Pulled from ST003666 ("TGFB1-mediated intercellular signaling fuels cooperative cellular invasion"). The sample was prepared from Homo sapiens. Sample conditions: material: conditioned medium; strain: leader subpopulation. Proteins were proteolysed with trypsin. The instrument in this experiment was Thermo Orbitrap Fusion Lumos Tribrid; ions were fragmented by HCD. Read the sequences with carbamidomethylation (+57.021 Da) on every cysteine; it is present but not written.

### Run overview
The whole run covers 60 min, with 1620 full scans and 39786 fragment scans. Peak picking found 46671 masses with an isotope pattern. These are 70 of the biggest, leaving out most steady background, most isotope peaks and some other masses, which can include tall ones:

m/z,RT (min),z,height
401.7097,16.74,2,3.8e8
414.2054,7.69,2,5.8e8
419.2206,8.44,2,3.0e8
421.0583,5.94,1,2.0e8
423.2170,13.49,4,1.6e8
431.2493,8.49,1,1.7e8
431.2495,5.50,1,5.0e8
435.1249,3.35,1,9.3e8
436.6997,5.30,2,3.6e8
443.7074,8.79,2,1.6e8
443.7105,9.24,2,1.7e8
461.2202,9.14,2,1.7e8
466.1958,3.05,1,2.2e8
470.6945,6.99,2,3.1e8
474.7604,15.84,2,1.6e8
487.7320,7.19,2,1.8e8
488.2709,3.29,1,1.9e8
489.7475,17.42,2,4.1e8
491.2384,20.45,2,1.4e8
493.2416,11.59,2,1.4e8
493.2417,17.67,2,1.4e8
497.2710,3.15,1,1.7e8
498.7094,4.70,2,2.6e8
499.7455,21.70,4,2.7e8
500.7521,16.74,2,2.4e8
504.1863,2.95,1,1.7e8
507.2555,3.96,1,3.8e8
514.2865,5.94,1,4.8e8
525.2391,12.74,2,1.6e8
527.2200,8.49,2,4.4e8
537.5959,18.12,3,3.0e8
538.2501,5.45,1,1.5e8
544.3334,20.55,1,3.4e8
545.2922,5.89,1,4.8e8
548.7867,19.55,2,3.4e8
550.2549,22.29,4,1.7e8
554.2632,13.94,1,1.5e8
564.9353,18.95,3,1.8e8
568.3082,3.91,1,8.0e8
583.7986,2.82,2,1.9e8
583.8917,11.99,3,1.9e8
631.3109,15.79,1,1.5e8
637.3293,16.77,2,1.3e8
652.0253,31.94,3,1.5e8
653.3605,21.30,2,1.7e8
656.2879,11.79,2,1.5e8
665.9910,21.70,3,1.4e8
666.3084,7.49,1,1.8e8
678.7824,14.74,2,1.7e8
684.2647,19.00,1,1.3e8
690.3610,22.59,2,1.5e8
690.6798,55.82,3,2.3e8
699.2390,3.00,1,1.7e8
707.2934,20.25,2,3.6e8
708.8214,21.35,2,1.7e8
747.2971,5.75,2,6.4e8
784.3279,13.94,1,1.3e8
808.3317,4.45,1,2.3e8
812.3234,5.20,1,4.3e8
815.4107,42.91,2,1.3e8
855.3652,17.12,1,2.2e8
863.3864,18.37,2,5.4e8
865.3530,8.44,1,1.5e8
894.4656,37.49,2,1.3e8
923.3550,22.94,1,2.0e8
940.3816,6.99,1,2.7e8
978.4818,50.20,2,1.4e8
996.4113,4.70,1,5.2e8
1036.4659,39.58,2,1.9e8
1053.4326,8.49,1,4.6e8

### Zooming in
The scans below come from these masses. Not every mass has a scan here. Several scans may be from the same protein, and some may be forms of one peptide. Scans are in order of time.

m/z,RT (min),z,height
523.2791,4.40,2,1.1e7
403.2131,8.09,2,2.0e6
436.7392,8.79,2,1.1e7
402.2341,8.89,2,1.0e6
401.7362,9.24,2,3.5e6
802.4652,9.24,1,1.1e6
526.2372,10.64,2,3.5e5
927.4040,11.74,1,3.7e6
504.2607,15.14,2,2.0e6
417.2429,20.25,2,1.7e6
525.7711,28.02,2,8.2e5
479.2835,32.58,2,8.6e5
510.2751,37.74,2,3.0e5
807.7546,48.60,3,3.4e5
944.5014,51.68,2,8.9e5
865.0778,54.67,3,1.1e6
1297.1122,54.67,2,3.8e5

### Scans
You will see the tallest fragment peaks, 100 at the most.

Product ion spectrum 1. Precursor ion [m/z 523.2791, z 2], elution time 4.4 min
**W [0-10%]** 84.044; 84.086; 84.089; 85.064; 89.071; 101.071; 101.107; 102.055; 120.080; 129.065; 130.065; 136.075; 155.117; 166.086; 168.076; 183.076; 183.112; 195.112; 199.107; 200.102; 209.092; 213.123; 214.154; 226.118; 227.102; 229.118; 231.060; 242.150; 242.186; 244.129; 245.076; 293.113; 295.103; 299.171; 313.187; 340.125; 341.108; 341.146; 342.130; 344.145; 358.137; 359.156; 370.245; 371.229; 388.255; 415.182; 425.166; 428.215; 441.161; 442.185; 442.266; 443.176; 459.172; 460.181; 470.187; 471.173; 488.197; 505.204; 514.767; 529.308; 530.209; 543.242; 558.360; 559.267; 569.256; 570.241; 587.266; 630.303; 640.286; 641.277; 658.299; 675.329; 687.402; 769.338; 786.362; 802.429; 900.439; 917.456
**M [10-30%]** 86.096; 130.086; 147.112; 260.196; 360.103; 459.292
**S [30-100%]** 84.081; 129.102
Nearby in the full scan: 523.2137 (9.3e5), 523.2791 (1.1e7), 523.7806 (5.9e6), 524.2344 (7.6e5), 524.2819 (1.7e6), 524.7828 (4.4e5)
Peak annotations: [(84.081, "immonium K-NH3"), (129.102, "y1-H2O"), (147.112, "y1"), (130.086, "y1-NH3"), (86.096, "immonium L/I"), (360.103, "int. DDE"), (260.196, "y2"), (459.292, "y4"), (917.456, "y8"), (84.044, "immonium E-H2O"), (459.172, "int. DDEV"), (101.071, "immonium Q"), (371.229, "y3-NH3"), (658.299, "b6"), (244.129, "b2"), (587.266, "b5"), (344.145, "int. DEV"), (388.255, "y3"), (802.429, "y7"), (558.360, "y5"), (370.245, "y3-H2O"), (226.118, "b2-H2O"), (101.107, "a1"), (299.171, "int. VAQ"), (687.402, "y6"), (786.362, "b7"), (415.182, "int. DEVA"), (359.156, "b3"), (514.767, "precursor-NH3++"), (471.173, "b4-NH3"), (488.197, "b4"), (227.102, "b2-NH3"), (559.267, "a5"), (470.187, "b4-H2O"), (570.241, "b5-NH3"), (342.130, "b3-NH3"), (242.186, "y2-H2O"), (769.338, "b7-NH3"), (641.277, "b6-NH3"), (313.187, "int. AQL"), (569.256, "b5-H2O"), (442.266, "y4-NH3"), (341.146, "b3-H2O"), (428.215, "int. EVAQ"), (640.286, "b6-H2O"), (102.055, "immonium E")]
Candidates: {"KDDEVAQLK": "99%"}
Source protein: L-lactate dehydrogenase B chain (LDHB, P07195)

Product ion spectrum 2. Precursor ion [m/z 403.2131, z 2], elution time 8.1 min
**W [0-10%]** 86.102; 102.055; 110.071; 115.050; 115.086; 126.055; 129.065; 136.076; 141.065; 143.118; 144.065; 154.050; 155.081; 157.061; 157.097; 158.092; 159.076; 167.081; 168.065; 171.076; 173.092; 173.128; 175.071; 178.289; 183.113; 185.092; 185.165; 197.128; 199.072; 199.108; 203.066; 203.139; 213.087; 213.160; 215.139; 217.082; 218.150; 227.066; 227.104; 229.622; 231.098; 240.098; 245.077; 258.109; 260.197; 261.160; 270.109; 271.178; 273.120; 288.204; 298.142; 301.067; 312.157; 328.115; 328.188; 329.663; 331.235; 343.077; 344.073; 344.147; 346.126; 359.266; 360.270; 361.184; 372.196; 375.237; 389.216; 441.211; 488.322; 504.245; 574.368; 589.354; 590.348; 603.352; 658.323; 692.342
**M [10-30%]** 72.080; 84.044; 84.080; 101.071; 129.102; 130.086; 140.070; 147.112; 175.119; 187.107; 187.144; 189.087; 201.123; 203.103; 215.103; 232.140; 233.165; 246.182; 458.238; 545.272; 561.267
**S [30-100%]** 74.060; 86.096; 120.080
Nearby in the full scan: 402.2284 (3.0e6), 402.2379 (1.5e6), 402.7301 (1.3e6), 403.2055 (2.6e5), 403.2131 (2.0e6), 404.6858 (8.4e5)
Peak annotations: [(86.096, "immonium L/I"), (120.080, "immonium F"), (175.119, "y1"), (84.044, "immonium E-H2O"), (545.272, "y5"), (233.165, "a2"), (232.140, "y2"), (458.238, "y4"), (102.055, "immonium E"), (158.092, "y1-NH3"), (229.622, "y4++"), (692.342, "y6"), (441.211, "y4-NH3"), (261.160, "b2"), (361.184, "y3")]
Candidates: {"IFSPEGR": "85%"}
Source protein: Proteasome subunit alpha type-4 (PSMA4, P25789) (or a close relative)

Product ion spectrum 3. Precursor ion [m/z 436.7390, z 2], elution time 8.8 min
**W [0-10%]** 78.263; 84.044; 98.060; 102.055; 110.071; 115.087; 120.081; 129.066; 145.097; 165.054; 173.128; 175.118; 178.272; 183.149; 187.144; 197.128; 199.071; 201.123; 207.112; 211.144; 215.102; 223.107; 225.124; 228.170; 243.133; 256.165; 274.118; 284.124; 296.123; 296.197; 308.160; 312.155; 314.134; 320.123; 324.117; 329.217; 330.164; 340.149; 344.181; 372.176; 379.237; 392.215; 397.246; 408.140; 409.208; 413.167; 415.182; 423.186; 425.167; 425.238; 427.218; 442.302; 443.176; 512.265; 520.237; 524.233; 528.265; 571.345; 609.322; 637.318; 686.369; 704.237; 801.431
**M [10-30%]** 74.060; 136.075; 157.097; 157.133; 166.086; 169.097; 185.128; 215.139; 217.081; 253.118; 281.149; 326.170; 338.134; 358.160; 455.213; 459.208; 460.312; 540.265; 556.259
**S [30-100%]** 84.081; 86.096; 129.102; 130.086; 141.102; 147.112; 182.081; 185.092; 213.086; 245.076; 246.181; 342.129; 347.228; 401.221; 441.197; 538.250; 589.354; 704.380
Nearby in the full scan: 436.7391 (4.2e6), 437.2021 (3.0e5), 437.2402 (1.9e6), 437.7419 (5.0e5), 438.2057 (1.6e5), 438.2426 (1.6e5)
Peak annotations: [(147.112, "y1"), (129.102, "y1-H2O"), (401.221, "y7++"), (342.129, "int. PDE"), (130.086, "y1-NH3"), (141.102, "a2"), (704.380, "y6"), (84.081, "immonium K-NH3"), (246.181, "y2"), (347.228, "y3"), (86.096, "immonium L/I"), (589.354, "y5"), (455.213, "int. PDEL"), (358.160, "int. DEL"), (459.208, "int. DELT"), (460.312, "y4"), (169.097, "b2"), (556.259, "int. PDELT"), (74.060, "immonium T"), (801.431, "y7"), (571.345, "y5-H2O"), (392.215, "y7-H2O++"), (344.181, "y6-NH3++"), (284.124, "b3"), (686.369, "y6-H2O"), (228.170, "y2-H2O"), (442.302, "y4-H2O"), (102.055, "immonium E"), (84.044, "immonium E-H2O"), (413.167, "b4"), (329.217, "y3-H2O"), (340.149, "int. DEL-H2O"), (324.117, "int. PDE-H2O")]
Candidates: {"APDELTVK": "99%"}
Source protein: Heat shock protein beta-1 (HSPB1, P04792)

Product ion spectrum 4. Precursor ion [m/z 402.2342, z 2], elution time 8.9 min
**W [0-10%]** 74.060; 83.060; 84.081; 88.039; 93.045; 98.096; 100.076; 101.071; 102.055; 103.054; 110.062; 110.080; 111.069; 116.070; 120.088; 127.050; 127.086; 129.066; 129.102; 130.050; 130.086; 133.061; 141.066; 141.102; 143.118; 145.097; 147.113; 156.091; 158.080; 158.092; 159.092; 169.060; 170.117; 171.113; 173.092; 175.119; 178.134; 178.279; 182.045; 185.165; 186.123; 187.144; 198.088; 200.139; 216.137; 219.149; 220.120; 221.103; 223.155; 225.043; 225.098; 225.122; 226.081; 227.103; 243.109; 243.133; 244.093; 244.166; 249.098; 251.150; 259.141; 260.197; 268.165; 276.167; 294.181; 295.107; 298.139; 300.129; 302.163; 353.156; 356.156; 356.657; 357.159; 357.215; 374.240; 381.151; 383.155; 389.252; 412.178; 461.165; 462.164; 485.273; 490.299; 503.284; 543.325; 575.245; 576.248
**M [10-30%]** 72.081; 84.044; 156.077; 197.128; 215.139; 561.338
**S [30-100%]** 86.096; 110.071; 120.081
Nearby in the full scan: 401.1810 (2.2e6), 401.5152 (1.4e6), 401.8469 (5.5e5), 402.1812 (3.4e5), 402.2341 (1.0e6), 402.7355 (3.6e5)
Peak annotations: [(86.096, "immonium L/I"), (215.139, "a2"), (84.044, "immonium E-H2O"), (561.338, "y5"), (175.119, "y1"), (389.252, "y3"), (102.055, "a1"), (490.299, "y4"), (276.167, "y2"), (259.141, "y2-NH3"), (74.060, "immonium T"), (158.092, "y1-NH3"), (543.325, "y5-H2O"), (243.133, "b2"), (225.122, "b2-H2O")]
Candidates: {"EIATLTR": "75%"}
Source protein: Proteasome subunit alpha type-4 (PSMA4, P25789), if the peptide is right

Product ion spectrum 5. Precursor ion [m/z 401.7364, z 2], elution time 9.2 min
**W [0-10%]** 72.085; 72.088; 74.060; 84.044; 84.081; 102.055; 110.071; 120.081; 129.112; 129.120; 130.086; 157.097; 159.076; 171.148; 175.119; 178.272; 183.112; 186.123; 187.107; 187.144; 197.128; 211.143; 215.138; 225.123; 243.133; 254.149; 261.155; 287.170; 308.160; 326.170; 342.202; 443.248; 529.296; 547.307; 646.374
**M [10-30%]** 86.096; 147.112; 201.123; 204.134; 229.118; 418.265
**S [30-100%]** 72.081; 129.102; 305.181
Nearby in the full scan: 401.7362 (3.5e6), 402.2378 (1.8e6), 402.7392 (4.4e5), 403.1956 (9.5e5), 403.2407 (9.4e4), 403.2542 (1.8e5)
Peak annotations: [(129.102, "a2"), (72.081, "immonium V"), (305.181, "y3"), (204.134, "y2"), (229.118, "int. VE"), (201.123, "y4-NH3++"), (418.265, "y4"), (86.096, "immonium L/I"), (147.112, "y1"), (157.097, "b2"), (215.138, "int. IT"), (547.307, "y5"), (84.081, "immonium K-NH3"), (186.123, "y2-H2O"), (130.086, "y1-NH3"), (529.296, "y5-H2O"), (646.374, "y6"), (187.144, "int. IT-CO"), (342.202, "int. VEI"), (287.170, "y3-H2O"), (197.128, "int. IT-H2O"), (74.060, "immonium T"), (102.055, "immonium E"), (243.133, "int. EI"), (187.107, "y2-NH3"), (84.044, "immonium E-H2O"), (159.076, "int. TG"), (443.248, "int. VEIT"), (225.123, "int. EI-H2O")]
Candidates: {"GVVEITGK": "99%"}
Source protein: Heat shock protein beta-1 (HSPB1, P04792)

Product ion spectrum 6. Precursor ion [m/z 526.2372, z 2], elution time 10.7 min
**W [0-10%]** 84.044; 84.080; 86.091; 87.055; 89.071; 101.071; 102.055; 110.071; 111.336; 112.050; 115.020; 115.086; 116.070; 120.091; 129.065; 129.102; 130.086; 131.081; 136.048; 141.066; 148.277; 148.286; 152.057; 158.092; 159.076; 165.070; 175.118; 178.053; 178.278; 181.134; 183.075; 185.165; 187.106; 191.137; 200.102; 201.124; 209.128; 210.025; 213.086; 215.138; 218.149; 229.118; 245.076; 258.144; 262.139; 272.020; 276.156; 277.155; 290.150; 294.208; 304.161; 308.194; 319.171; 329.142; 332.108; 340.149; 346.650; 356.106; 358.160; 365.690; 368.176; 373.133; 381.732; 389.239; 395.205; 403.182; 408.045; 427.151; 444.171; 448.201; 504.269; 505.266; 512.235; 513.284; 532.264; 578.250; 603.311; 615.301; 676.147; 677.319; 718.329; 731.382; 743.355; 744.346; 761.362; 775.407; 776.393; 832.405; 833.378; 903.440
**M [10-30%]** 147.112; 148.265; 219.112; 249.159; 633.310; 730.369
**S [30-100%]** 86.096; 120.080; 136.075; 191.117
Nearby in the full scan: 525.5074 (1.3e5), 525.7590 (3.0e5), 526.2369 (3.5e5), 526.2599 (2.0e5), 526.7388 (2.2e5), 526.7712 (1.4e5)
Peak annotations: [(120.080, "immonium F"), (191.117, "a2"), (219.112, "b2"), (84.044, "immonium E-H2O"), (175.118, "y1"), (833.378, "y7"), (603.311, "y5"), (718.329, "y6"), (532.264, "y4"), (158.092, "y1-NH3"), (102.055, "immonium E"), (304.161, "y2"), (340.149, "int. VEE-H2O"), (358.160, "int. VEE")]
Candidates: {"AFDDAVEER": "70%"}
Source protein: Histone-binding protein RBBP4 (RBBP4, Q09028), if the peptide is right

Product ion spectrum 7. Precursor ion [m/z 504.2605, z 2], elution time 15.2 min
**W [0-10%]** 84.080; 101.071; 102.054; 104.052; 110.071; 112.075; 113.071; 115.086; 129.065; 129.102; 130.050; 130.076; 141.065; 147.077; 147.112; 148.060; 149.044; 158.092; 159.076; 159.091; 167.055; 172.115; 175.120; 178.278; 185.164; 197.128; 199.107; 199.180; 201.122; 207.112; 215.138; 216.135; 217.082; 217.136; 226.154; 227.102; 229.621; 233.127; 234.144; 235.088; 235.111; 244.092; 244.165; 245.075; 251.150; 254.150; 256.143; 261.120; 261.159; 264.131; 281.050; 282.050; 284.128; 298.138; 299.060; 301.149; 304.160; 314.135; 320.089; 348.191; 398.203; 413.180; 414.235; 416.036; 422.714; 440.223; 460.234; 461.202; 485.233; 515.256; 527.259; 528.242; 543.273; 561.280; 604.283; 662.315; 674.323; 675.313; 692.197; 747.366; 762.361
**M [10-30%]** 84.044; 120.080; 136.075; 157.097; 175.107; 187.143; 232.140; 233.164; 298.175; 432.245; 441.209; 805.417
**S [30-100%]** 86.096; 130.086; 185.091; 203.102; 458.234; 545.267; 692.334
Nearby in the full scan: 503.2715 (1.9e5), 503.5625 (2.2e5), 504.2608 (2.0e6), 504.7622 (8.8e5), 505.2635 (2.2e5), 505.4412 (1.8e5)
Relative to scan 2, the neutral mass is about 202.09 Da heavier. Shared peaks include that scan's y1, y2, y4, y4++, y5 and y6.
Peak annotations: [(86.096, "immonium L/I"), (692.334, "y6"), (545.267, "y5"), (458.234, "y4"), (203.102, "b2"), (185.091, "b2-H2O"), (232.140, "y2"), (175.107, "a2"), (805.417, "y7"), (120.080, "immonium F"), (298.175, "b3-H2O"), (441.209, "y4-NH3"), (187.143, "int. TI-CO"), (233.164, "int. IF-CO"), (84.044, "immonium E-H2O"), (227.102, "int. PE"), (175.120, "y1"), (674.323, "y6-H2O"), (528.242, "y5-NH3"), (261.159, "int. IF"), (102.054, "immonium E"), (215.138, "int. TI"), (229.621, "y4++"), (158.092, "y1-NH3"), (199.107, "int. PE-CO"), (675.313, "y6-NH3"), (527.259, "y5-H2O"), (348.191, "int. IFS"), (314.135, "int. SPE"), (197.128, "int. TI-H2O"), (264.131, "y5-H2O++"), (461.202, "int. FSPE"), (440.223, "y4-H2O")]
Candidates: {"TTIFSPEGR": "99%"}
Source protein: Proteasome subunit alpha type-4 (PSMA4, P25789)

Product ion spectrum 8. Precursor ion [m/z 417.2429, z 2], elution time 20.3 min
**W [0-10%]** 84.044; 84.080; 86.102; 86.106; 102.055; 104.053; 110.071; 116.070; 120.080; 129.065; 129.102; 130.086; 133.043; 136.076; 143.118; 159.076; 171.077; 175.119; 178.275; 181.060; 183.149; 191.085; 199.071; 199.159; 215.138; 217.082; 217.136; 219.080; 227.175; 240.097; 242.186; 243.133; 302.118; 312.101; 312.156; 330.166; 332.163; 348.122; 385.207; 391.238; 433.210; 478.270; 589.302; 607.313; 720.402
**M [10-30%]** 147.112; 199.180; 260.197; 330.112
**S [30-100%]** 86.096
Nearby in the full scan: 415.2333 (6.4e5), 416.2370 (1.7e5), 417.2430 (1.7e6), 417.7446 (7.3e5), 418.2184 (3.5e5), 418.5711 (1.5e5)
Peak annotations: [(86.096, "immonium L/I"), (199.180, "a2"), (147.112, "y1"), (260.197, "y2"), (330.112, "int. ESM-H2O"), (129.102, "y1-H2O"), (104.053, "immonium M"), (130.086, "y1-NH3"), (607.313, "y5"), (217.082, "int. ES"), (348.122, "int. ESM"), (84.080, "immonium K-NH3"), (330.166, "int. IES"), (199.071, "int. ES-H2O"), (478.270, "y4"), (243.133, "int. IE"), (391.238, "y3"), (219.080, "int. SM"), (227.175, "b2"), (589.302, "y5-H2O"), (242.186, "y2-H2O"), (191.085, "int. SM-CO"), (84.044, "immonium E-H2O"), (312.156, "int. IES-H2O"), (102.055, "immonium E"), (215.138, "int. IE-CO"), (720.402, "y6"), (332.163, "int. SML")]
Candidates: {"LIESMLK": "99%"}
Source protein: L-lactate dehydrogenase B chain (LDHB, P07195)

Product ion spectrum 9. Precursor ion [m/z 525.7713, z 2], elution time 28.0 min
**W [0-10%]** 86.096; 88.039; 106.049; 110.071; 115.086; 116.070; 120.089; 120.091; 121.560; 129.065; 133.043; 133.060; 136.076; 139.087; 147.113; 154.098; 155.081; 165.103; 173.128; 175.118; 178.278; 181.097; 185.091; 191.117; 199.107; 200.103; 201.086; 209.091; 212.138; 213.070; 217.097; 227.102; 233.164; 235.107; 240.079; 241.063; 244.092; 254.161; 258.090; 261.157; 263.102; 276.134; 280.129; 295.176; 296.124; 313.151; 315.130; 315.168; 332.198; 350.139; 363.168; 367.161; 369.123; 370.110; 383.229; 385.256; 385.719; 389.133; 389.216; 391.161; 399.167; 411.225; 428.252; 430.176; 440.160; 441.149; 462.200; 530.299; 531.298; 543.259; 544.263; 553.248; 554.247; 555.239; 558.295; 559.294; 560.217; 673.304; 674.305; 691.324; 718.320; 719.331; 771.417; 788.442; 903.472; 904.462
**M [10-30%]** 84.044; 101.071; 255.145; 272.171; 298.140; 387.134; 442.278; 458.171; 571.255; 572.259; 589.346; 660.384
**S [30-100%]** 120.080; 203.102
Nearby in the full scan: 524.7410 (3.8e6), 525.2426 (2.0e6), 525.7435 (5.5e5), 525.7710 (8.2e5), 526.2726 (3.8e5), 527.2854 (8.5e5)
Peak annotations: [(120.080, "immonium F"), (84.044, "immonium Q-NH3"), (101.071, "immonium Q"), (589.346, "y5"), (442.278, "y4"), (660.384, "y6"), (255.145, "y2-NH3"), (272.171, "y2"), (86.096, "immonium L/I"), (276.134, "int. AFG"), (235.107, "a2"), (788.442, "y7"), (263.102, "b2"), (771.417, "y7-NH3"), (175.118, "y1"), (391.161, "b3"), (903.472, "y8"), (88.039, "immonium D"), (295.176, "y5++"), (315.130, "int. DQA"), (385.256, "y3"), (389.216, "int. AFGL"), (462.200, "b4"), (254.161, "y2-H2O"), (363.168, "a3")]
Candidates: {"FDQAFGLPR": "99%"}
Source protein: Heat shock protein beta-1 (HSPB1, P04792)

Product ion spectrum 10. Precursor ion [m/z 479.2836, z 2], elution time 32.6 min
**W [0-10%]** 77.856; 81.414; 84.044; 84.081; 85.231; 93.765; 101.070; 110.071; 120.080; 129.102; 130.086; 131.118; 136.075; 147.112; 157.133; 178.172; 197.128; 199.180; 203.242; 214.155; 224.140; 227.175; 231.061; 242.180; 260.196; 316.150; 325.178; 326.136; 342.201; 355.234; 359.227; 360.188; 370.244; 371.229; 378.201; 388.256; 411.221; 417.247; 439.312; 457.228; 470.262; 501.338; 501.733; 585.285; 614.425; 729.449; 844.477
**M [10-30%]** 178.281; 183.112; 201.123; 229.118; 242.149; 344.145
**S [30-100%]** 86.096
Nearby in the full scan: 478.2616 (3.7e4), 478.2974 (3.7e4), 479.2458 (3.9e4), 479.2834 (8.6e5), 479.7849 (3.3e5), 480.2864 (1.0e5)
Peak annotations: [(86.096, "immonium L/I"), (344.145, "b3"), (201.123, "a2"), (229.118, "b2"), (242.149, "int. LQ"), (457.228, "b4"), (371.229, "y3-NH3"), (260.196, "y2"), (501.338, "y4"), (370.244, "y3-H2O"), (147.112, "y1"), (388.256, "y3"), (342.201, "int. DLL"), (355.234, "int. LLQ"), (729.449, "y6"), (129.102, "y1-H2O"), (130.086, "y1-NH3"), (844.477, "y7"), (470.262, "int. DLLQ"), (84.044, "immonium Q-NH3"), (84.081, "immonium K-NH3"), (101.070, "immonium Q"), (614.425, "y5"), (214.155, "int. LQ-CO"), (199.180, "int. LL-CO"), (227.175, "int. LL"), (231.061, "int. DD"), (326.136, "b3-H2O"), (316.150, "a3")]
Candidates: {"LDDLLQLK": "99%"}
Source protein: T-complex protein 1 subunit eta (CCT7, Q99832)

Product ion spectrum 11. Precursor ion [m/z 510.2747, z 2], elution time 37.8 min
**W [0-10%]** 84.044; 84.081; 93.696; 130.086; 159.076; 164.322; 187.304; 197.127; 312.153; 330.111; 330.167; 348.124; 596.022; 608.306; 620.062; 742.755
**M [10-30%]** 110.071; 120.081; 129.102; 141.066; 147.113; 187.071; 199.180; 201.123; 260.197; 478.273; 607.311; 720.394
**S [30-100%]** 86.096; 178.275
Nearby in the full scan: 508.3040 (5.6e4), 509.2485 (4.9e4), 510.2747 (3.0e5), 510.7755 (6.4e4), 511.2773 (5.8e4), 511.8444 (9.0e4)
Relative to scan 8, the neutral mass is about 186.06 Da heavier. The peaks in common include scan 8's y1, y2, y4, y5 and y6.
Peak annotations: [(86.096, "immonium L/I"), (720.394, "y6"), (607.311, "y5"), (147.113, "y1"), (187.071, "b2"), (260.197, "y2"), (129.102, "y1-H2O"), (478.273, "y4"), (159.076, "a2"), (330.167, "int. IES"), (348.124, "int. ESM"), (84.081, "immonium K-NH3"), (330.111, "int. ESM-H2O"), (130.086, "y1-NH3"), (312.153, "int. IES-H2O"), (84.044, "immonium E-H2O")]
Candidates: {"ADLIESMLK": "99%"}
Source protein: L-lactate dehydrogenase B chain (LDHB, P07195)

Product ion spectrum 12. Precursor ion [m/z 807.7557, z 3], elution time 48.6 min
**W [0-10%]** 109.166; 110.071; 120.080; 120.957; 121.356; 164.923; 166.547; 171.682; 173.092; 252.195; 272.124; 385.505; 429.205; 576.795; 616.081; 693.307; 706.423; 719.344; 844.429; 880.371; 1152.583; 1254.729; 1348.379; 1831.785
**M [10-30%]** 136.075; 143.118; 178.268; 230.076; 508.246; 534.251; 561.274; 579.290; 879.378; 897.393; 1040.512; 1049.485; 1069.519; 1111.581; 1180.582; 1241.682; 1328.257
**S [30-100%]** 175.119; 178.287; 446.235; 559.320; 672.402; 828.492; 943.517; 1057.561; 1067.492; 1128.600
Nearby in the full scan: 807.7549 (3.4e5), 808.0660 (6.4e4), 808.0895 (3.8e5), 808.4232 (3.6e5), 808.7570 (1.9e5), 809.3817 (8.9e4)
Peak annotations: [(1067.492, "b11"), (828.492, "y8"), (672.402, "y6"), (1057.561, "y10"), (1128.600, "y11"), (446.235, "y4"), (559.320, "y5"), (943.517, "y9"), (175.119, "y1"), (1049.485, "b11-H2O"), (1241.682, "y12"), (1180.582, "b12"), (579.290, "b6"), (897.393, "b9"), (1111.581, "y11-NH3"), (534.251, "b11++"), (508.246, "b5"), (879.378, "b9-H2O"), (561.274, "b6-H2O"), (230.076, "int. ND"), (1152.583, "a12"), (429.205, "y4-NH3"), (719.344, "b8-H2O"), (173.092, "a2"), (110.071, "immonium H"), (272.124, "int. DGV")]
Candidates: {"EAIGHAGTCLGILANDGVLLAAER": "99%"}
Source protein: Proteasome subunit alpha type-4 (PSMA4, P25789)

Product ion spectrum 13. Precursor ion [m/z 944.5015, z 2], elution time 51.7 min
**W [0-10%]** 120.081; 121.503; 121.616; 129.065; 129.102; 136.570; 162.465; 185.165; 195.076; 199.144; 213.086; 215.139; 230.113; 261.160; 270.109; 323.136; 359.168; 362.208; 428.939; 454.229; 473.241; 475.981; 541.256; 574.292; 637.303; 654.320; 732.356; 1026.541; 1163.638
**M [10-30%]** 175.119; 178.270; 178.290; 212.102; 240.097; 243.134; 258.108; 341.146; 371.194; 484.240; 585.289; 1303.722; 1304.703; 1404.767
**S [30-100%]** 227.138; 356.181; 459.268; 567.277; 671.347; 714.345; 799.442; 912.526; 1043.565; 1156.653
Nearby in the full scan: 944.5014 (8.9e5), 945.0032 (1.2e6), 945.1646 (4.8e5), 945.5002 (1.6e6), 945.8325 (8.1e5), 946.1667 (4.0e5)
Peak annotations: [(1043.565, "y9"), (567.277, "b5-H2O"), (1156.653, "y10"), (714.345, "b6-H2O"), (585.289, "b5"), (243.134, "b2"), (1303.722, "y11"), (175.119, "y1"), (120.081, "immonium F"), (1026.541, "y9-NH3"), (732.356, "b6"), (215.139, "a2")]
Candidates: {"IENEVFLSLPCILNAR": "75%"}
Source protein: L-lactate dehydrogenase B chain (LDHB, P07195), if the peptide is right

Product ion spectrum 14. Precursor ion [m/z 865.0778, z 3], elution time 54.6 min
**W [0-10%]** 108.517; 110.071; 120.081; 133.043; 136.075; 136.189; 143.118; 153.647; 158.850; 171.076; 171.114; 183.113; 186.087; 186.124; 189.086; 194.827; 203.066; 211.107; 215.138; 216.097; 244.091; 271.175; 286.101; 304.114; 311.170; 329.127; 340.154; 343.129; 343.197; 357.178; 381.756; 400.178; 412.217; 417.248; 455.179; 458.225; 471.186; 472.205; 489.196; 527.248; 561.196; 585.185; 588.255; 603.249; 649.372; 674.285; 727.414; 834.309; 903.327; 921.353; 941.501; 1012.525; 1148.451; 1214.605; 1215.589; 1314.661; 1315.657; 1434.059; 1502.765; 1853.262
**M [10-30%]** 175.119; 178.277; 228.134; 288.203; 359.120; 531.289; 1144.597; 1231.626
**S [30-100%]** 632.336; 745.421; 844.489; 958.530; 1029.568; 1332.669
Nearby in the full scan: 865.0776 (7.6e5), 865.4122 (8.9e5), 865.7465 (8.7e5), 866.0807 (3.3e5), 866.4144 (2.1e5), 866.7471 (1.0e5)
Peak annotations: [(745.421, "y6"), (632.336, "y5"), (958.530, "y8"), (1029.568, "y9"), (844.489, "y7"), (1332.669, "y12"), (1231.626, "y11"), (288.203, "y2"), (175.119, "y1"), (531.289, "y4"), (1144.597, "y10"), (228.134, "b2"), (359.120, "int. NED"), (244.091, "int. NE"), (603.249, "b5"), (304.114, "int. TSD"), (417.248, "y3"), (1502.765, "y14"), (472.205, "b4"), (903.327, "b8-H2O"), (1315.657, "y12-NH3"), (674.285, "b6"), (1214.605, "y11-NH3"), (921.353, "b8"), (286.101, "int. TSD-H2O"), (215.138, "int. IT"), (143.118, "int. VA-CO"), (458.225, "int. LTNE"), (357.178, "b3"), (941.501, "y8-NH3"), (211.107, "b2-NH3"), (727.414, "y6-H2O"), (171.076, "int. TS-H2O"), (340.154, "b3-NH3"), (834.309, "b7"), (455.179, "b4-NH3"), (203.066, "int. SD"), (216.097, "int. TN"), (1314.661, "y12-H2O"), (1012.525, "y9-NH3"), (343.197, "int. AGIT"), (186.087, "int. AN"), (271.175, "y2-NH3"), (189.086, "int. TS"), (171.114, "int. VA"), (133.043, "immonium C(cam)")]
Candidates: {"LNEDMACSVAGITSDANVLTNELR": "99%"}
Source protein: Proteasome subunit alpha type-4 (PSMA4, P25789)

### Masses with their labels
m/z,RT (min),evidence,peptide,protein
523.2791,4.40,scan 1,KDDEVAQLK,LDHB
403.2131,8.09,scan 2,IFSPEGR,PSMA4 (or a close relative)
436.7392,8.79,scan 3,APDELTVK,HSPB1
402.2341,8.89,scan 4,EIATLTR (uncertain),"PSMA4, if the peptide is right"
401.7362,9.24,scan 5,GVVEITGK,HSPB1
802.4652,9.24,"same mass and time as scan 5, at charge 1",GVVEITGK,HSPB1
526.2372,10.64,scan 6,AFDDAVEER (uncertain),"RBBP4, if the peptide is right"
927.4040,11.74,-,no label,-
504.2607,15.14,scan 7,TTIFSPEGR,PSMA4
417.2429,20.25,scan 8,LIESMLK,LDHB
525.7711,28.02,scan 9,FDQAFGLPR,HSPB1
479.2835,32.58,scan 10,LDDLLQLK,CCT7
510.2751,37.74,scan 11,ADLIESMLK,LDHB
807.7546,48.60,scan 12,EAIGHAGTCLGILANDGVLLAAER,PSMA4
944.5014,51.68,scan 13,IENEVFLSLPCILNAR (uncertain),"LDHB, if the peptide is right"
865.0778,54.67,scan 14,LNEDMACSVAGITSDANVLTNELR,PSMA4
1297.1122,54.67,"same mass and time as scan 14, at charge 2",LNEDMACSVAGITSDANVLTNELR,PSMA4

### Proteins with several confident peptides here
- Scans 1, 8 and 11: 3 peptides of L-lactate dehydrogenase B chain (LDHB, P07195). These scans cover residues 258-266 and 310-318 of its 334 residues. Scan 13 may belong here too.
- Scans 2, 7, 12 and 14: 4 peptides of Proteasome subunit alpha type-4 (PSMA4, P25789). These scans cover residues 9-17, 26-49 and 68-91 of its 261 residues. 1 of the peptides could also come from a close relative. Scan 4 may belong here too.
- Scans 3, 5 and 9: 3 peptides of Heat shock protein beta-1 (HSPB1, P04792). These scans cover residues 29-37, 105-112 and 116-123 of its 205 residues.